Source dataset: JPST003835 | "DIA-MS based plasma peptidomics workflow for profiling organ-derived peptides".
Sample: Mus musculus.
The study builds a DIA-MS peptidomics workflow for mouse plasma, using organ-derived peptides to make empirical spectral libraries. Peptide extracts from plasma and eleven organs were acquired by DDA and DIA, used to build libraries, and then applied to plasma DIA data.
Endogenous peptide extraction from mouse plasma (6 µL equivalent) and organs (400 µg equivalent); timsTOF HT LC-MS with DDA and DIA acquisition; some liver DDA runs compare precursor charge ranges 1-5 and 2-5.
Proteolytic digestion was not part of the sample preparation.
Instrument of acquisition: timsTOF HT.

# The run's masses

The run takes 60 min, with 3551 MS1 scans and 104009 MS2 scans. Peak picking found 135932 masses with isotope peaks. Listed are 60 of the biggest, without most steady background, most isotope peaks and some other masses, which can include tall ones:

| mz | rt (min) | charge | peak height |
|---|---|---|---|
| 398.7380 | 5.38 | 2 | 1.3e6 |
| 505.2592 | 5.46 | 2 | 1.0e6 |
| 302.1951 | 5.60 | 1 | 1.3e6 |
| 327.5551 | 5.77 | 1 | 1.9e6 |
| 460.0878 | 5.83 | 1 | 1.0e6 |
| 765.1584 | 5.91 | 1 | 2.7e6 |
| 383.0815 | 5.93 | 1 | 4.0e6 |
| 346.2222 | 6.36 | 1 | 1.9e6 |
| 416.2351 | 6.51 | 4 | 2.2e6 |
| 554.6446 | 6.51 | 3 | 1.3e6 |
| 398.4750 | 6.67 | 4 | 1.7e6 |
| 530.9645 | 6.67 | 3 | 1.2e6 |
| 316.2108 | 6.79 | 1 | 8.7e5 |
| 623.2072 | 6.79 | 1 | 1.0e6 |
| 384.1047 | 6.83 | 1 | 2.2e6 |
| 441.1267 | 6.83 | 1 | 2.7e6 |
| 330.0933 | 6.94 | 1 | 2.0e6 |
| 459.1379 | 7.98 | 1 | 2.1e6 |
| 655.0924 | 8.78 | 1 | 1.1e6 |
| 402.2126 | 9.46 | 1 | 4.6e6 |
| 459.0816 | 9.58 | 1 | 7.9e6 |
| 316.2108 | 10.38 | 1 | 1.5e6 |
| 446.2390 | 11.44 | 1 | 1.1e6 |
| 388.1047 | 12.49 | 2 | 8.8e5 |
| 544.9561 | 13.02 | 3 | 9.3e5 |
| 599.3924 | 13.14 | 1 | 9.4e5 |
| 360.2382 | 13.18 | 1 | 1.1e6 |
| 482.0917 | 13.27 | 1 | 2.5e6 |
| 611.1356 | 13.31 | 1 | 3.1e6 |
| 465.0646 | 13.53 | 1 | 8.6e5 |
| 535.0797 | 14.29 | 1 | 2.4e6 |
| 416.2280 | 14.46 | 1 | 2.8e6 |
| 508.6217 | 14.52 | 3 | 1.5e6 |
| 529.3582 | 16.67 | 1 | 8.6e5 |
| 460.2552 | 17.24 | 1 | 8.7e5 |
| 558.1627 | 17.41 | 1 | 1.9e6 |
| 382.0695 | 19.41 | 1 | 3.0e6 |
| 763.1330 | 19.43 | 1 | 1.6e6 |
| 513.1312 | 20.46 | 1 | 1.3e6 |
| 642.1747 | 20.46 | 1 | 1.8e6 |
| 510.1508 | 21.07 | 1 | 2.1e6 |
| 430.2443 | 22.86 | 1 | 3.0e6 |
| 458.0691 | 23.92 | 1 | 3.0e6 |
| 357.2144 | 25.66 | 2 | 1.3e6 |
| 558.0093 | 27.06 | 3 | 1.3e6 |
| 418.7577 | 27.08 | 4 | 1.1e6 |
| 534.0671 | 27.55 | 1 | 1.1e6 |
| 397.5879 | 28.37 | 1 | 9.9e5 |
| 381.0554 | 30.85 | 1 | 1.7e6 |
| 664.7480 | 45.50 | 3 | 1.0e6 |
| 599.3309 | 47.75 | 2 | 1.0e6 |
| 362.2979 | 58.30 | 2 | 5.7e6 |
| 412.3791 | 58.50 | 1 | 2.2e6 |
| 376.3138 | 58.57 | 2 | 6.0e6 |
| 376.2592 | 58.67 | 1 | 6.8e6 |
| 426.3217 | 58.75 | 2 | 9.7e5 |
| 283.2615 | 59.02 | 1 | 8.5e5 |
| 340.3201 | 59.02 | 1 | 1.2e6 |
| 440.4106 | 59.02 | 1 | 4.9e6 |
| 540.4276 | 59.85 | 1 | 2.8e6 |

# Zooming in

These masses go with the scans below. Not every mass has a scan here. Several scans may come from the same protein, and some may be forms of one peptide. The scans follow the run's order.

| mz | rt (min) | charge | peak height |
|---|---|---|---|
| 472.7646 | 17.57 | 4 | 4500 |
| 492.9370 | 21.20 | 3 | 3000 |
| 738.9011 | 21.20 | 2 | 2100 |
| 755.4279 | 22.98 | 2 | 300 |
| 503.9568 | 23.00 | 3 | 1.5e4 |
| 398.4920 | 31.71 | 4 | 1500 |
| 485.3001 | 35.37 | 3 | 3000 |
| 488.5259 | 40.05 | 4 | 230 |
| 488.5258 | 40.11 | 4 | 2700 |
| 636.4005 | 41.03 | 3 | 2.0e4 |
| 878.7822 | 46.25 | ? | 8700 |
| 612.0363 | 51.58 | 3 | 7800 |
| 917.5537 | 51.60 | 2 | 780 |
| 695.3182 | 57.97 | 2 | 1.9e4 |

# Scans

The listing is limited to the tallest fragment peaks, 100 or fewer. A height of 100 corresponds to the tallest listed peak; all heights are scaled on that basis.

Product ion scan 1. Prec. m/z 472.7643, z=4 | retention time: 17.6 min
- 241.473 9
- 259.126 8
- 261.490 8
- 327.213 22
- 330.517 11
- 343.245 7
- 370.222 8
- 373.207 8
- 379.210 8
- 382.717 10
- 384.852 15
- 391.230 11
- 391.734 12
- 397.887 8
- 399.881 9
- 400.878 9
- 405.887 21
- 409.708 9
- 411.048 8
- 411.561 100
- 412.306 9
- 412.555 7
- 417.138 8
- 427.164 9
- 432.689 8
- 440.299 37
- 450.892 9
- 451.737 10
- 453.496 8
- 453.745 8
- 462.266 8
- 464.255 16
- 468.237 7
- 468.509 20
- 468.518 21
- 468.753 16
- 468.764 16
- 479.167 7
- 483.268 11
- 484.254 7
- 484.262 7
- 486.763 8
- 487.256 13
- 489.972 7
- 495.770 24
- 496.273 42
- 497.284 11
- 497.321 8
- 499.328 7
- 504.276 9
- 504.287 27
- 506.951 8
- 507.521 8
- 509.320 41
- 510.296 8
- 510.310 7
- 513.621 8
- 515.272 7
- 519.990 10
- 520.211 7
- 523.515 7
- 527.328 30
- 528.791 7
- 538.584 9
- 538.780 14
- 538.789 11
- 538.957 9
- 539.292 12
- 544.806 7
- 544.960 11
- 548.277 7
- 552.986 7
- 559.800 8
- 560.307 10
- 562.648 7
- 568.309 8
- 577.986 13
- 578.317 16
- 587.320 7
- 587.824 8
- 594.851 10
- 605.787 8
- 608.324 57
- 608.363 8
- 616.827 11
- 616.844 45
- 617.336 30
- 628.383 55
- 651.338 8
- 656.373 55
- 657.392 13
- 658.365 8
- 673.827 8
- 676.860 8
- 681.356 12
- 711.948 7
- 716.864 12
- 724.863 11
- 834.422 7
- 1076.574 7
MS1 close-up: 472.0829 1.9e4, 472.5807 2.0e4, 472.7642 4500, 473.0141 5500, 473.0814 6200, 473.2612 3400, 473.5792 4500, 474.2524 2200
Sequence: RVALSEPQPERRFFR (very high, 99%)
Ions assigned: [(327.213, "b3+"), (379.210, "y8+++"), (382.717, "y5-NH3++"), (391.230, "y5++"), (411.561, "y9+++"), (412.306, "a4+"), (440.299, "b4+"), (468.509, "precursor-NH3++++"), (468.764, "precursor-NH3++++ iso1"), (495.770, "y7-NH3++"), (504.276, "y7++"), (509.320, "b5-H2O+"), (510.310, "b5-NH3+"), (527.328, "b5+"), (544.960, "y13+++"), (559.800, "y8-NH3++"), (560.307, "y8-NH3++ iso1"), (568.309, "y8++"), (577.986, "y14+++"), (578.317, "y14+++ iso1"), (608.324, "y4-NH3+"), (616.844, "y9++"), (656.373, "b6+"), (681.356, "y10++"), (724.863, "y11++")]

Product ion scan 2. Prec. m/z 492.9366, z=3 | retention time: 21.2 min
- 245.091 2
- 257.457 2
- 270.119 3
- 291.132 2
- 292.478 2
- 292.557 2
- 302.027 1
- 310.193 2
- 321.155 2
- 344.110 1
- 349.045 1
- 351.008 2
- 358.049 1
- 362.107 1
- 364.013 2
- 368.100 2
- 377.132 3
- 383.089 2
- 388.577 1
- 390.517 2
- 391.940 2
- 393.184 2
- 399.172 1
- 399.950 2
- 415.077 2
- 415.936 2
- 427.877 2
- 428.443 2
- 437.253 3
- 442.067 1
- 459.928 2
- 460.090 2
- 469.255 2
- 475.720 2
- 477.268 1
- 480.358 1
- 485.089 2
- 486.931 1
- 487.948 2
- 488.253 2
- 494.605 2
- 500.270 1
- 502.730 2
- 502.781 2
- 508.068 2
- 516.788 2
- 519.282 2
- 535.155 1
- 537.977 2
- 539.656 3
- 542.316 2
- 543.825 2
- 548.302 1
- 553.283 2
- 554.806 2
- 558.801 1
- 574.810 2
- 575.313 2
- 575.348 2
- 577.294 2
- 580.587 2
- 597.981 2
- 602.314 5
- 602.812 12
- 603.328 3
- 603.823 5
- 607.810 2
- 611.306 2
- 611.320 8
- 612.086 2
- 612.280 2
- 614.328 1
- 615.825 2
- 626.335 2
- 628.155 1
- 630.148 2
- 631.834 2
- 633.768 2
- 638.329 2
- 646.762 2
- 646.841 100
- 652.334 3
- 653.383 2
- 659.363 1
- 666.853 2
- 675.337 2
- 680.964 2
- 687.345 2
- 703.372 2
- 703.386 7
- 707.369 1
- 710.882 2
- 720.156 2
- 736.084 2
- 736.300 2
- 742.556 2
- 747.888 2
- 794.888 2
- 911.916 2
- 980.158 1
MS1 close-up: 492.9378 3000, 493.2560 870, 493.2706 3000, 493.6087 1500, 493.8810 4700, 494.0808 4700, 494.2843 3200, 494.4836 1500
Sequence: ALGSERRSPPGPGVP (very high, 99%)
Ions assigned: [(469.255, "b9-NH3++"), (486.931, "precursor-H2O+++"), (554.806, "b11++"), (574.810, "y11++"), (575.313, "y11++ iso1"), (603.328, "b12++"), (614.328, "b6+"), (631.834, "b13++"), (638.329, "y13-NH3++"), (646.841, "y13++"), (703.386, "y14++"), (707.369, "y8+")]

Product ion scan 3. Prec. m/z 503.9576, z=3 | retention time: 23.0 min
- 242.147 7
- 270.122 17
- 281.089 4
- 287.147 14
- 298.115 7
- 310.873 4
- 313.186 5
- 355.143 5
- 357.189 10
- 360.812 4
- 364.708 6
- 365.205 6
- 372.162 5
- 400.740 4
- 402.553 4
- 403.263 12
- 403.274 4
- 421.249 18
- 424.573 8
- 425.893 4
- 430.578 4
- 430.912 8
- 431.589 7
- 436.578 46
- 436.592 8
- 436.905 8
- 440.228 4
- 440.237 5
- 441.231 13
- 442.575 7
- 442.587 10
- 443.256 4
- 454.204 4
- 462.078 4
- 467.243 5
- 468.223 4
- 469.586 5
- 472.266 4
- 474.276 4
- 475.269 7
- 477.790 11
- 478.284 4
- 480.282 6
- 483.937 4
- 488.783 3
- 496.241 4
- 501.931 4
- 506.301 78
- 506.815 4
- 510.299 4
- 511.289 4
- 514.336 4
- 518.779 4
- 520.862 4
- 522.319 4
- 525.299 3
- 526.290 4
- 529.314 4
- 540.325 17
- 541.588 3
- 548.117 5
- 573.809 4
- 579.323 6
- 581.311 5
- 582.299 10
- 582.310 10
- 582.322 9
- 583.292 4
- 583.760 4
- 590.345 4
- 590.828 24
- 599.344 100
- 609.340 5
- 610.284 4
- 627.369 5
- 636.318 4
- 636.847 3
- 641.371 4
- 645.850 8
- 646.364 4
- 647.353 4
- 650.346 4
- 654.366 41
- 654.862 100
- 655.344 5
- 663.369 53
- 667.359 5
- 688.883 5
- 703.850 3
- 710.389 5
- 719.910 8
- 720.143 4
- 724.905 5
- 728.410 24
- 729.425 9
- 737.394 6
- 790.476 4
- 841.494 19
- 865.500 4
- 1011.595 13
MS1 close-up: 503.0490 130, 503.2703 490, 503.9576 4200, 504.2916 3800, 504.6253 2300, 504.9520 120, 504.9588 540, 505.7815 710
Sequence: ALQWGLLSTHQKK (very high, 99%)
Ions assigned: [(313.186, "b3+"), (357.189, "internal WGL"), (364.708, "y6++"), (403.263, "y3+"), (421.249, "y7++"), (454.204, "internal STHQ"), (477.790, "y8++"), (506.301, "y9++"), (522.319, "y4-H2O+"), (540.325, "y4+"), (590.345, "y10-H2O++"), (590.828, "y10-NH3++"), (599.344, "y10++"), (641.371, "y5+"), (654.366, "y11-H2O++"), (654.862, "y11-NH3++"), (663.369, "y11++"), (710.389, "y6-H2O+"), (719.910, "y12++"), (728.410, "y6+"), (841.494, "y7+"), (1011.595, "y9+")]

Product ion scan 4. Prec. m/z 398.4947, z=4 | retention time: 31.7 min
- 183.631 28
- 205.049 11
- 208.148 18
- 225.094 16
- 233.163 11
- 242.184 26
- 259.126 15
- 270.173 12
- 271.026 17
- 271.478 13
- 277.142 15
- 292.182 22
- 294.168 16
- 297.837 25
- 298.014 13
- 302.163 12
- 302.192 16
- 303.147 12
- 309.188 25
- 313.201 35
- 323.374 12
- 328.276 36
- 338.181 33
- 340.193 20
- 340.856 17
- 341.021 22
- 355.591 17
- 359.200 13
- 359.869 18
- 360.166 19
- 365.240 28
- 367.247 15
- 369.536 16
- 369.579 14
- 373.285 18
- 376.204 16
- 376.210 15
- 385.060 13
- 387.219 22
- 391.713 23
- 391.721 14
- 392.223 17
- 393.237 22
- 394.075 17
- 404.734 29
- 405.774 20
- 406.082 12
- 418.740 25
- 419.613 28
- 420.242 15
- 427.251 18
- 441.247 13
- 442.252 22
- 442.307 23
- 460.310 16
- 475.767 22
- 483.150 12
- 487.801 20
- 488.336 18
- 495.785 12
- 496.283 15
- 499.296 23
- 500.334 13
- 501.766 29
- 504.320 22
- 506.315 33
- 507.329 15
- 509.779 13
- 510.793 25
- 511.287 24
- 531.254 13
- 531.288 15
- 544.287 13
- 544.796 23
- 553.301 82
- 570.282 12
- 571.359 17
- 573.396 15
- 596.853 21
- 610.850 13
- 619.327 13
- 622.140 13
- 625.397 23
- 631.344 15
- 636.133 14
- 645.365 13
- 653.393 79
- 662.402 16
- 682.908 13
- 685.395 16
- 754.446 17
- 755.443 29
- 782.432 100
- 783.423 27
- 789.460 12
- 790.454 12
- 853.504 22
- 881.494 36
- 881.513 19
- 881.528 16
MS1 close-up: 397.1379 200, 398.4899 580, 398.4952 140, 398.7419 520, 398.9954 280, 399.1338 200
Sequence: HRVLFEVHSLKLL (very high, 99%)
Ions assigned: [(277.142, "b2-NH3+"), (294.168, "b2+"), (338.181, "internal HSL"), (340.193, "b8+++"), (365.240, "a3+"), (373.285, "y3+"), (376.210, "b3-NH3+"), (391.721, "b6++"), (393.237, "b3+"), (441.247, "b7++"), (442.307, "internal SLKL"), (506.315, "b4+"), (509.779, "b8++"), (544.287, "b9-H2O++"), (544.796, "b9-NH3++"), (553.301, "b9++"), (573.396, "y5+"), (625.397, "a5+"), (653.393, "b5+"), (782.432, "b6+"), (853.504, "a7+"), (881.494, "b7+")]

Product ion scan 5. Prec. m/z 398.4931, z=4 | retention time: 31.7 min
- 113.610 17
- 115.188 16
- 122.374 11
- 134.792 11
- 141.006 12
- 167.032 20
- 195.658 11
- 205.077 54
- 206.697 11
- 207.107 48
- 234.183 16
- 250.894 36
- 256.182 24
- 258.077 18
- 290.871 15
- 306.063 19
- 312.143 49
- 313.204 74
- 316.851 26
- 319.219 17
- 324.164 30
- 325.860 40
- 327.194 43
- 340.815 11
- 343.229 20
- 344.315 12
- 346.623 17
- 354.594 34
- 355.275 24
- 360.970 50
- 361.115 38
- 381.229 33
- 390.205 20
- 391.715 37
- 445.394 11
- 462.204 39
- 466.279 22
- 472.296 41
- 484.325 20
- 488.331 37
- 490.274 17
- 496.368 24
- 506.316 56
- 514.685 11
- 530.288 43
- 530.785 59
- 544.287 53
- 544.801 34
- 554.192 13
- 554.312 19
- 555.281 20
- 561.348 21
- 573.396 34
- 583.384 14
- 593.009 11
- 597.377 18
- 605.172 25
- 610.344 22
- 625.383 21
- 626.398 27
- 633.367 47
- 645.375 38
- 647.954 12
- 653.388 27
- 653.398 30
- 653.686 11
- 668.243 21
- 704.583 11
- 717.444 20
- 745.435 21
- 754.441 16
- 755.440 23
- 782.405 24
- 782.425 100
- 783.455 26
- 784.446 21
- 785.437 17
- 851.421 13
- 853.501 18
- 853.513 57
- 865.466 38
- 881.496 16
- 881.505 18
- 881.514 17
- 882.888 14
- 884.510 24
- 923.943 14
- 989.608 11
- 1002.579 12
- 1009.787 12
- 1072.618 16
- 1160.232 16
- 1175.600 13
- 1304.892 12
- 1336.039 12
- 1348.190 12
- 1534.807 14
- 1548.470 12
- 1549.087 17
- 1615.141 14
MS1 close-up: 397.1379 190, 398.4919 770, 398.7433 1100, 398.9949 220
The same precursor as scan 4 and at about the same time. Shared peaks include scan 4's b4+, b5+, b6+, b6++, b7+ and y5+.
Sequence: HRVLFEVHSLKLL (high, 90%)
Ions assigned: [(327.194, "b5++"), (391.715, "b6++"), (506.316, "b4+"), (544.287, "b9-H2O++"), (573.396, "y5+"), (653.388, "b5+"), (782.425, "b6+"), (853.501, "a7+"), (881.496, "b7+")]

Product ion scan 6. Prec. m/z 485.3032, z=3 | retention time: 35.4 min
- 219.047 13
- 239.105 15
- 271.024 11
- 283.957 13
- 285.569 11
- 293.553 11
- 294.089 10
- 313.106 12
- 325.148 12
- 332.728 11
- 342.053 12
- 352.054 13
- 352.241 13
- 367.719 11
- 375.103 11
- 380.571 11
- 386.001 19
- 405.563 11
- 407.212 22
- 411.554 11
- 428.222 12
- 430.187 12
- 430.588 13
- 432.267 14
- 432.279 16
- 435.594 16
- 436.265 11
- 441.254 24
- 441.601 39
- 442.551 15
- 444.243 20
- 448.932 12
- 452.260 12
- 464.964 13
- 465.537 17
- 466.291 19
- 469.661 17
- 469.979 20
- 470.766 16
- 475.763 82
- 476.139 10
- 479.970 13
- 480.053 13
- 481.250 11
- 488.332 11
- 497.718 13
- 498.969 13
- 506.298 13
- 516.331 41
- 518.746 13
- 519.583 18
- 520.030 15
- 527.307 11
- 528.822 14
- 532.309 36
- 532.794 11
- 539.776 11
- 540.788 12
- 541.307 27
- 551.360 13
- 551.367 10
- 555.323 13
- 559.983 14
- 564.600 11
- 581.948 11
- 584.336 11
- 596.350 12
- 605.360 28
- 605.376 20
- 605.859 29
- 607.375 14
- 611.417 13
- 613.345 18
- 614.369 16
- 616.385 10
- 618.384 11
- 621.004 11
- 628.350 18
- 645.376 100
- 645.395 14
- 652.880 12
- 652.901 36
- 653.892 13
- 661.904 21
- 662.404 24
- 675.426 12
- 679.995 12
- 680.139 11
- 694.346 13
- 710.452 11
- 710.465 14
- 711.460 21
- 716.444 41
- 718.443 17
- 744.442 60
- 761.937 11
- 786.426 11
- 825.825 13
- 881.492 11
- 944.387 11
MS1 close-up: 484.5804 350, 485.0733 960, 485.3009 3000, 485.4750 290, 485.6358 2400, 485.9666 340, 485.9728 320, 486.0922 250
Relative to scan 5, the neutral mass is about 137.06 Da lighter. Shifted by that mass: scan 5's b5+ to 516.331 (b4+ here), b6+ to 645.376 (b5+ here), b7+ to 744.442 (b6+ here).
Sequence: RVLFEVHSLKLL (very high, 99%)
Ions assigned: [(352.241, "b3-NH3+"), (441.254, "b7++"), (475.763, "b8-H2O++"), (488.332, "a4+"), (516.331, "b4+"), (532.309, "b9-H2O++"), (532.794, "b9-NH3++"), (541.307, "b9++"), (596.350, "b10-H2O++"), (605.360, "b10++"), (605.859, "b10++ iso1"), (628.350, "b5-NH3+"), (645.376, "b5+"), (652.901, "b11-H2O++"), (661.904, "b11++"), (662.404, "b11++ iso1"), (710.452, "y6+"), (716.444, "a6+"), (744.442, "b6+"), (881.492, "b7+")]

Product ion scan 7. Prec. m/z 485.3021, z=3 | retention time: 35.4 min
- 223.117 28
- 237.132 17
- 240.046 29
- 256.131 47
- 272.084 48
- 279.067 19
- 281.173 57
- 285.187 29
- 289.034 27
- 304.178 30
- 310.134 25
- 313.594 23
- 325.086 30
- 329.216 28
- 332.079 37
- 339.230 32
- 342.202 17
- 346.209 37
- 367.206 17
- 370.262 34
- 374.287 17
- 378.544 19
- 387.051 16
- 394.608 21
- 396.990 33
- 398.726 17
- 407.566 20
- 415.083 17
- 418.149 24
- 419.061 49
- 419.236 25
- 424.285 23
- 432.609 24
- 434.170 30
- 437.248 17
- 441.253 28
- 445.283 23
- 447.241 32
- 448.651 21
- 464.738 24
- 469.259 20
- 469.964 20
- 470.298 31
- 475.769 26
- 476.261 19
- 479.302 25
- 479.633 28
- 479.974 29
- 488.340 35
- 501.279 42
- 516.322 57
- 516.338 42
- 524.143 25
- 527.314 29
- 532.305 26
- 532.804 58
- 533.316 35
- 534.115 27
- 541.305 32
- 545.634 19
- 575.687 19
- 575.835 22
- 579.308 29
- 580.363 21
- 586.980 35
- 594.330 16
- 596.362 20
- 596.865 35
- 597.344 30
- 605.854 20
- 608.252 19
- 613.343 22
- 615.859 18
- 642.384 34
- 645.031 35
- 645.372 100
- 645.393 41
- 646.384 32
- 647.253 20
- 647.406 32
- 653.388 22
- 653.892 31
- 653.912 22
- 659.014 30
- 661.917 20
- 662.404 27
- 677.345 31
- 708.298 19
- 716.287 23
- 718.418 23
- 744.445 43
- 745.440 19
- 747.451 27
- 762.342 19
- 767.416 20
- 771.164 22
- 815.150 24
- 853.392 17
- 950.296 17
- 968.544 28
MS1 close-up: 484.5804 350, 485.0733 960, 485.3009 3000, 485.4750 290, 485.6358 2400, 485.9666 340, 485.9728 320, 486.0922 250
The same precursor as scan 6 and at about the same time. Recurring here: that scan's b4+, b5+, b6+, b7++ and b9++.
Sequence: RVLFEVHSLKLL (high, 90%)
Ions assigned: [(441.253, "b7++"), (475.769, "b8-H2O++"), (476.261, "b8-NH3++"), (479.302, "precursor-H2O+++"), (479.633, "precursor-NH3+++"), (516.322, "b4+"), (532.305, "b9-H2O++"), (532.804, "b9-NH3++"), (541.305, "b9++"), (596.362, "b10-H2O++"), (645.372, "b5+"), (653.388, "b11-NH3++"), (653.892, "b11-NH3++ iso1"), (744.445, "b6+"), (968.544, "b8+")]

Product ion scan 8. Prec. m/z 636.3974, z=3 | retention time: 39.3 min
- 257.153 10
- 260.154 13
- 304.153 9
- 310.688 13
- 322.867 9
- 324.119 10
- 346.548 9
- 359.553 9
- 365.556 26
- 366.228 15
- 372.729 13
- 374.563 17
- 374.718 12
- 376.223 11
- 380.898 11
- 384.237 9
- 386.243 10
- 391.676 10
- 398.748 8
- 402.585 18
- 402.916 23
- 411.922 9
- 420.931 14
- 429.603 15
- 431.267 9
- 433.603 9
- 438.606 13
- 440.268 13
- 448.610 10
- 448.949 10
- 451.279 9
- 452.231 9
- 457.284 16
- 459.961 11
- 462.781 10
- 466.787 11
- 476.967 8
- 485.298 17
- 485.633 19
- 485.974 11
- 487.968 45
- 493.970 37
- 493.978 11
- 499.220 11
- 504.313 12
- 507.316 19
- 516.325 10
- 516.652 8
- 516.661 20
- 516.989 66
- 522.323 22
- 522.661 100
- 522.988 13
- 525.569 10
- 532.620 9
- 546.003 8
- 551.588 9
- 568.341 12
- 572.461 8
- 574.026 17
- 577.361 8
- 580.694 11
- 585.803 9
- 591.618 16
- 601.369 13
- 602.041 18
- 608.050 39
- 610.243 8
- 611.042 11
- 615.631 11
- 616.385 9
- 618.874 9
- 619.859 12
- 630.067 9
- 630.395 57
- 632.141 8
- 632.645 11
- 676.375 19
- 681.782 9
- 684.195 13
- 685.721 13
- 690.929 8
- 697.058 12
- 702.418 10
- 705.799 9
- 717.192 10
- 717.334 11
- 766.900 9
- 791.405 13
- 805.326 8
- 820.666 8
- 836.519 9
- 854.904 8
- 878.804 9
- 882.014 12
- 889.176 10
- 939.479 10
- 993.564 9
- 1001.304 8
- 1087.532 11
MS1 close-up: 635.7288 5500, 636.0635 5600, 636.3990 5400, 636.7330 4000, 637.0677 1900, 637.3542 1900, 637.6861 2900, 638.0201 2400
Sequence: no peptide assigned

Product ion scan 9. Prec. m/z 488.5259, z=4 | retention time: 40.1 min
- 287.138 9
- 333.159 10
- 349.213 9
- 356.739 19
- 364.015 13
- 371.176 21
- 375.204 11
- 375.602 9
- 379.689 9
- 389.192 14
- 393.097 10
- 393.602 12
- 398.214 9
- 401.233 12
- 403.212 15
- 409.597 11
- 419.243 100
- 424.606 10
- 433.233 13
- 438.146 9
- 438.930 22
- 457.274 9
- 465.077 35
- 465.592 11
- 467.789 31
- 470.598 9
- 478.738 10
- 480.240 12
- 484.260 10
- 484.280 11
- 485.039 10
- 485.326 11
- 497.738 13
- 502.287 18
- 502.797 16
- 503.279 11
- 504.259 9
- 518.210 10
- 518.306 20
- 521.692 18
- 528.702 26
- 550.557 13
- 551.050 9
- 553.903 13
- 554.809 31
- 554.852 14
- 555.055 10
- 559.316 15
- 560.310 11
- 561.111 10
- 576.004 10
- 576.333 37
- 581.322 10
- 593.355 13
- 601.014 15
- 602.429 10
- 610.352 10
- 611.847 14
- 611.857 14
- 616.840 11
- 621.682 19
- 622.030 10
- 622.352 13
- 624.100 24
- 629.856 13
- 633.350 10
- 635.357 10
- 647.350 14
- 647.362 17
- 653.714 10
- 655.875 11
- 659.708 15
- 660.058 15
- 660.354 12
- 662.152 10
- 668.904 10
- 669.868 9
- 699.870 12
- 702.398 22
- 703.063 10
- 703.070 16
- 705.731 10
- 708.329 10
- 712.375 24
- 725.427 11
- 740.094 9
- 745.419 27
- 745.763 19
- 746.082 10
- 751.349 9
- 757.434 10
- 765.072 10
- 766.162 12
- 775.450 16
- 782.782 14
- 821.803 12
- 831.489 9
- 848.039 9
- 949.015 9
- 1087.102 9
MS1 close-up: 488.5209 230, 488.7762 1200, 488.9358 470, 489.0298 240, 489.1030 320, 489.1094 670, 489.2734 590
Sequence: [Acetyl]-MKSLLNAFTKKEVPFR (very high, 99%)
Ions assigned: [(333.159, "internal NAF"), (371.176, "b3-H2O+"), (389.192, "b3+"), (401.233, "y3-H2O+"), (419.243, "y3+"), (484.260, "precursor-NH3++++"), (502.797, "y8++"), (518.306, "y4+"), (576.333, "y9++"), (593.355, "y15+++"), (611.847, "y10++"), (647.350, "y5+"), (660.354, "y11-NH3++"), (712.375, "b6-NH3+"), (725.427, "y12++"), (757.434, "y6-H2O+"), (775.450, "y6+")]

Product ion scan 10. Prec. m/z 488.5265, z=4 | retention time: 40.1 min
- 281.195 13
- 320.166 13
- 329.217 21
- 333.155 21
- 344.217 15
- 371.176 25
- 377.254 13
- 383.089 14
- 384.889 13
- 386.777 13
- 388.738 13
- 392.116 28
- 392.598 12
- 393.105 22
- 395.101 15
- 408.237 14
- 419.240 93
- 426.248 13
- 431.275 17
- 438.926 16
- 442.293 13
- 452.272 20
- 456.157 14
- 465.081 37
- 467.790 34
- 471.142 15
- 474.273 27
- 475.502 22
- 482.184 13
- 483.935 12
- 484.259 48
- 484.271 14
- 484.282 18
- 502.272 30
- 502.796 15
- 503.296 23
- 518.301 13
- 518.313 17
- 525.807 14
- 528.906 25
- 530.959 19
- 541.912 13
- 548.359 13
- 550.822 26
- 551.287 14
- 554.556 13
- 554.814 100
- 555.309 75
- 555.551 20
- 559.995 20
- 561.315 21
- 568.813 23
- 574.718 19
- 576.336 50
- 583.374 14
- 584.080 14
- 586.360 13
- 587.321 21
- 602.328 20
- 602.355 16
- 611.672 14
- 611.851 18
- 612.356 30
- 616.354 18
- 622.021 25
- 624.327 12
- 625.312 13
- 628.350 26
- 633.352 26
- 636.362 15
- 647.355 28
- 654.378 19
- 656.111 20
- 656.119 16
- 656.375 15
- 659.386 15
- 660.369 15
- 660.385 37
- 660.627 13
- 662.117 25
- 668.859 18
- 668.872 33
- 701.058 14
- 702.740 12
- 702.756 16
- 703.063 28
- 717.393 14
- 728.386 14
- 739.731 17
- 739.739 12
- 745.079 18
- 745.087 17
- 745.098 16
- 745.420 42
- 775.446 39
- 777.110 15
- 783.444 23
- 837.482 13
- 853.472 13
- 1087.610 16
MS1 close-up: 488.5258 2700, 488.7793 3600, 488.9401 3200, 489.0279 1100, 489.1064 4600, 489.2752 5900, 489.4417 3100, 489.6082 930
Same precursor as scan 9 and at about the same time. Shared peaks include scan 9's y3+, y4+, y5+, y6+, y8++, y9++ and y10++.
Sequence: [Acetyl]-MKSLLNAFTKKEVPFR (very high, 99%)
Ions assigned: [(329.217, "internal KSL"), (333.155, "internal NAF"), (371.176, "b3-H2O+"), (408.237, "y10+++"), (419.240, "y3+"), (452.272, "y7++"), (474.273, "a4+"), (484.259, "b4-H2O+"), (484.271, "precursor-NH3++++"), (502.272, "b4+"), (502.796, "y8++"), (518.313, "y4+"), (576.336, "y9++"), (611.851, "y10++"), (647.355, "y5+"), (660.369, "y11-NH3++"), (668.872, "y11++"), (717.393, "b12++"), (775.446, "y6+")]

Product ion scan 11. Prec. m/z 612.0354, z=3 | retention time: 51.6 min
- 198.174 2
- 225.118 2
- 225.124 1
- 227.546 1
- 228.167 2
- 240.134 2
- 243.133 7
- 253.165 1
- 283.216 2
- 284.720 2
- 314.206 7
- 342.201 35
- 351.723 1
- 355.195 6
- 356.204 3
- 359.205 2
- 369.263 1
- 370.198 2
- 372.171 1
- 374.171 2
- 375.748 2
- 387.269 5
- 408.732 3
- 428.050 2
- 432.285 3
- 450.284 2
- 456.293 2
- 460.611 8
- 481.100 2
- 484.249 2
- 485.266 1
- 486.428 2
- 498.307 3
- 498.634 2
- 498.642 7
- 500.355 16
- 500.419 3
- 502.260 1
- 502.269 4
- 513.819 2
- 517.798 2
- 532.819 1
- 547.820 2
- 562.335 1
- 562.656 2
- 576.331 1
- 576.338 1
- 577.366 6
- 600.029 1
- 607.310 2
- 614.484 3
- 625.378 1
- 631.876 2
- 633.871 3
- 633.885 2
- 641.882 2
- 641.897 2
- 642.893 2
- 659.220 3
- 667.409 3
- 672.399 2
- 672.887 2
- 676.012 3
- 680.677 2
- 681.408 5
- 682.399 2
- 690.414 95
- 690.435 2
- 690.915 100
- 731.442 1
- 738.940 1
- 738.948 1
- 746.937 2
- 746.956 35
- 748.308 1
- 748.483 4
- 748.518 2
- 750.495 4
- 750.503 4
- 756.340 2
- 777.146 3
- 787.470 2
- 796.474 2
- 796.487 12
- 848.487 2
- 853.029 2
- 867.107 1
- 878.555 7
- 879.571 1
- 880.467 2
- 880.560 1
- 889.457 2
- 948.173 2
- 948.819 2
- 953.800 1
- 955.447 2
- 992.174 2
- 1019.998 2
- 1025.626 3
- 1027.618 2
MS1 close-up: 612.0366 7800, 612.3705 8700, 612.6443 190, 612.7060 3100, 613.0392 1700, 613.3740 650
Sequence: [Acetyl]-SLVIPEKFQHILRVL (very high, 99%)
Ions assigned: [(225.124, "b2-H2O+"), (243.133, "b2+"), (314.206, "a3+"), (342.201, "b3+"), (355.195, "internal PEK"), (369.263, "y3-H2O+"), (375.748, "y6++"), (387.269, "y3+"), (498.307, "y12+++"), (500.355, "y4+"), (502.269, "internal PEKF"), (577.366, "y9++"), (641.882, "y10++"), (681.408, "y11-H2O++"), (690.414, "y11++"), (690.915, "y11++ iso1"), (746.956, "y12++"), (750.495, "y6+"), (787.470, "y13-H2O++"), (796.487, "y13++"), (853.029, "y14++"), (878.555, "y7+"), (1025.626, "y8+")]

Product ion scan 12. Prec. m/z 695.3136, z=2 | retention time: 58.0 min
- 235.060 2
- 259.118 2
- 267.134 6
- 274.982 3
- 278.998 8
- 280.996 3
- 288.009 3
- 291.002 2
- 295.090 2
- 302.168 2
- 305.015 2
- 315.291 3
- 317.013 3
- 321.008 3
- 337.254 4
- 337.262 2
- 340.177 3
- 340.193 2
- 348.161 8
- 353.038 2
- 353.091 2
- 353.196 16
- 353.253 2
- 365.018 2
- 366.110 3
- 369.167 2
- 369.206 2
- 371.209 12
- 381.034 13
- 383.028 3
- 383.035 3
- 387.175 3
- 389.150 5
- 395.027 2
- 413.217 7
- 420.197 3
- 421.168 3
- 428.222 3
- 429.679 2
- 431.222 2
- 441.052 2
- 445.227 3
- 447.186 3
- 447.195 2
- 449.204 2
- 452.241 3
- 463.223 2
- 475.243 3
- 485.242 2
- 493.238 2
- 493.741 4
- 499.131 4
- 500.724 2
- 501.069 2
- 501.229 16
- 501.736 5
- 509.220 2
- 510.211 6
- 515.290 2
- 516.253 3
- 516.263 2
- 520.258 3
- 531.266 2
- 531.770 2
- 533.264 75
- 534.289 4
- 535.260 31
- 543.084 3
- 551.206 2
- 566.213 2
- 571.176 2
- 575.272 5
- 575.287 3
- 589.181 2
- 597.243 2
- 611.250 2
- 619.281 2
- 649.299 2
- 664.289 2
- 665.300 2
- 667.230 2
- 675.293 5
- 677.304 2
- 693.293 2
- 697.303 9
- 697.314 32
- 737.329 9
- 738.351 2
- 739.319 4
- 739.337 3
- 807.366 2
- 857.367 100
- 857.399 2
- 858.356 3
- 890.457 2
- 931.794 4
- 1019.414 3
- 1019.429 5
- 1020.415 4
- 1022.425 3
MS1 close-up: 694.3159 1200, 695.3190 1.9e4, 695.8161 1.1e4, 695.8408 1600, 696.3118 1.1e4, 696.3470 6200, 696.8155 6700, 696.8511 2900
Sequence: no peptide assigned

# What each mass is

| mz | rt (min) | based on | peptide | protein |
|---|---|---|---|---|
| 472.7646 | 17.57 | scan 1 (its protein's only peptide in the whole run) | RVALSEPQPERRFFR | Srrt (rests on one peptide) |
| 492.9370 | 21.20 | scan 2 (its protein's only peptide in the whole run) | ALGSERRSPPGPGVP | Tmem163 (rests on one peptide) |
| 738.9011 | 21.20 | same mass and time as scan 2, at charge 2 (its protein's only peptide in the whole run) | ALGSERRSPPGPGVP | Tmem163 (rests on one peptide) |
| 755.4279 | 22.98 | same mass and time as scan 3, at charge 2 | ALQWGLLSTHQKK | Haghl |
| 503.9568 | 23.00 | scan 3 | ALQWGLLSTHQKK | Haghl |
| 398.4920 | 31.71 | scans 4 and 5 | HRVLFEVHSLKLL | Nrbp2 |
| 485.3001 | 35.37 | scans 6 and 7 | RVLFEVHSLKLL | Nrbp2 |
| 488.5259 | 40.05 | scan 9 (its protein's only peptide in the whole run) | [Acetyl]-MKSLLNAFTKKEVPFR | Shank2 (rests on one peptide) |
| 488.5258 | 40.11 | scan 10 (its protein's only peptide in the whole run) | [Acetyl]-MKSLLNAFTKKEVPFR | Shank2 (rests on one peptide) |
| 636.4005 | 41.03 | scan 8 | unknown | - |
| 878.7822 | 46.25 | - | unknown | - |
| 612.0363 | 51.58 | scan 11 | [Acetyl]-SLVIPEKFQHILRVL | Rps18 |
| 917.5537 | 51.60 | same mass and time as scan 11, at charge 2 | [Acetyl]-SLVIPEKFQHILRVL | Rps18 |
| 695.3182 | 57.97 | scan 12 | unknown | - |

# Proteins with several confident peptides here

- Scans 4, 5, 6 and 7: 2 peptides of Nuclear receptor-binding protein 2 (Nrbp2, Q91V36). These scans cover residues 301-313 of its 499 residues.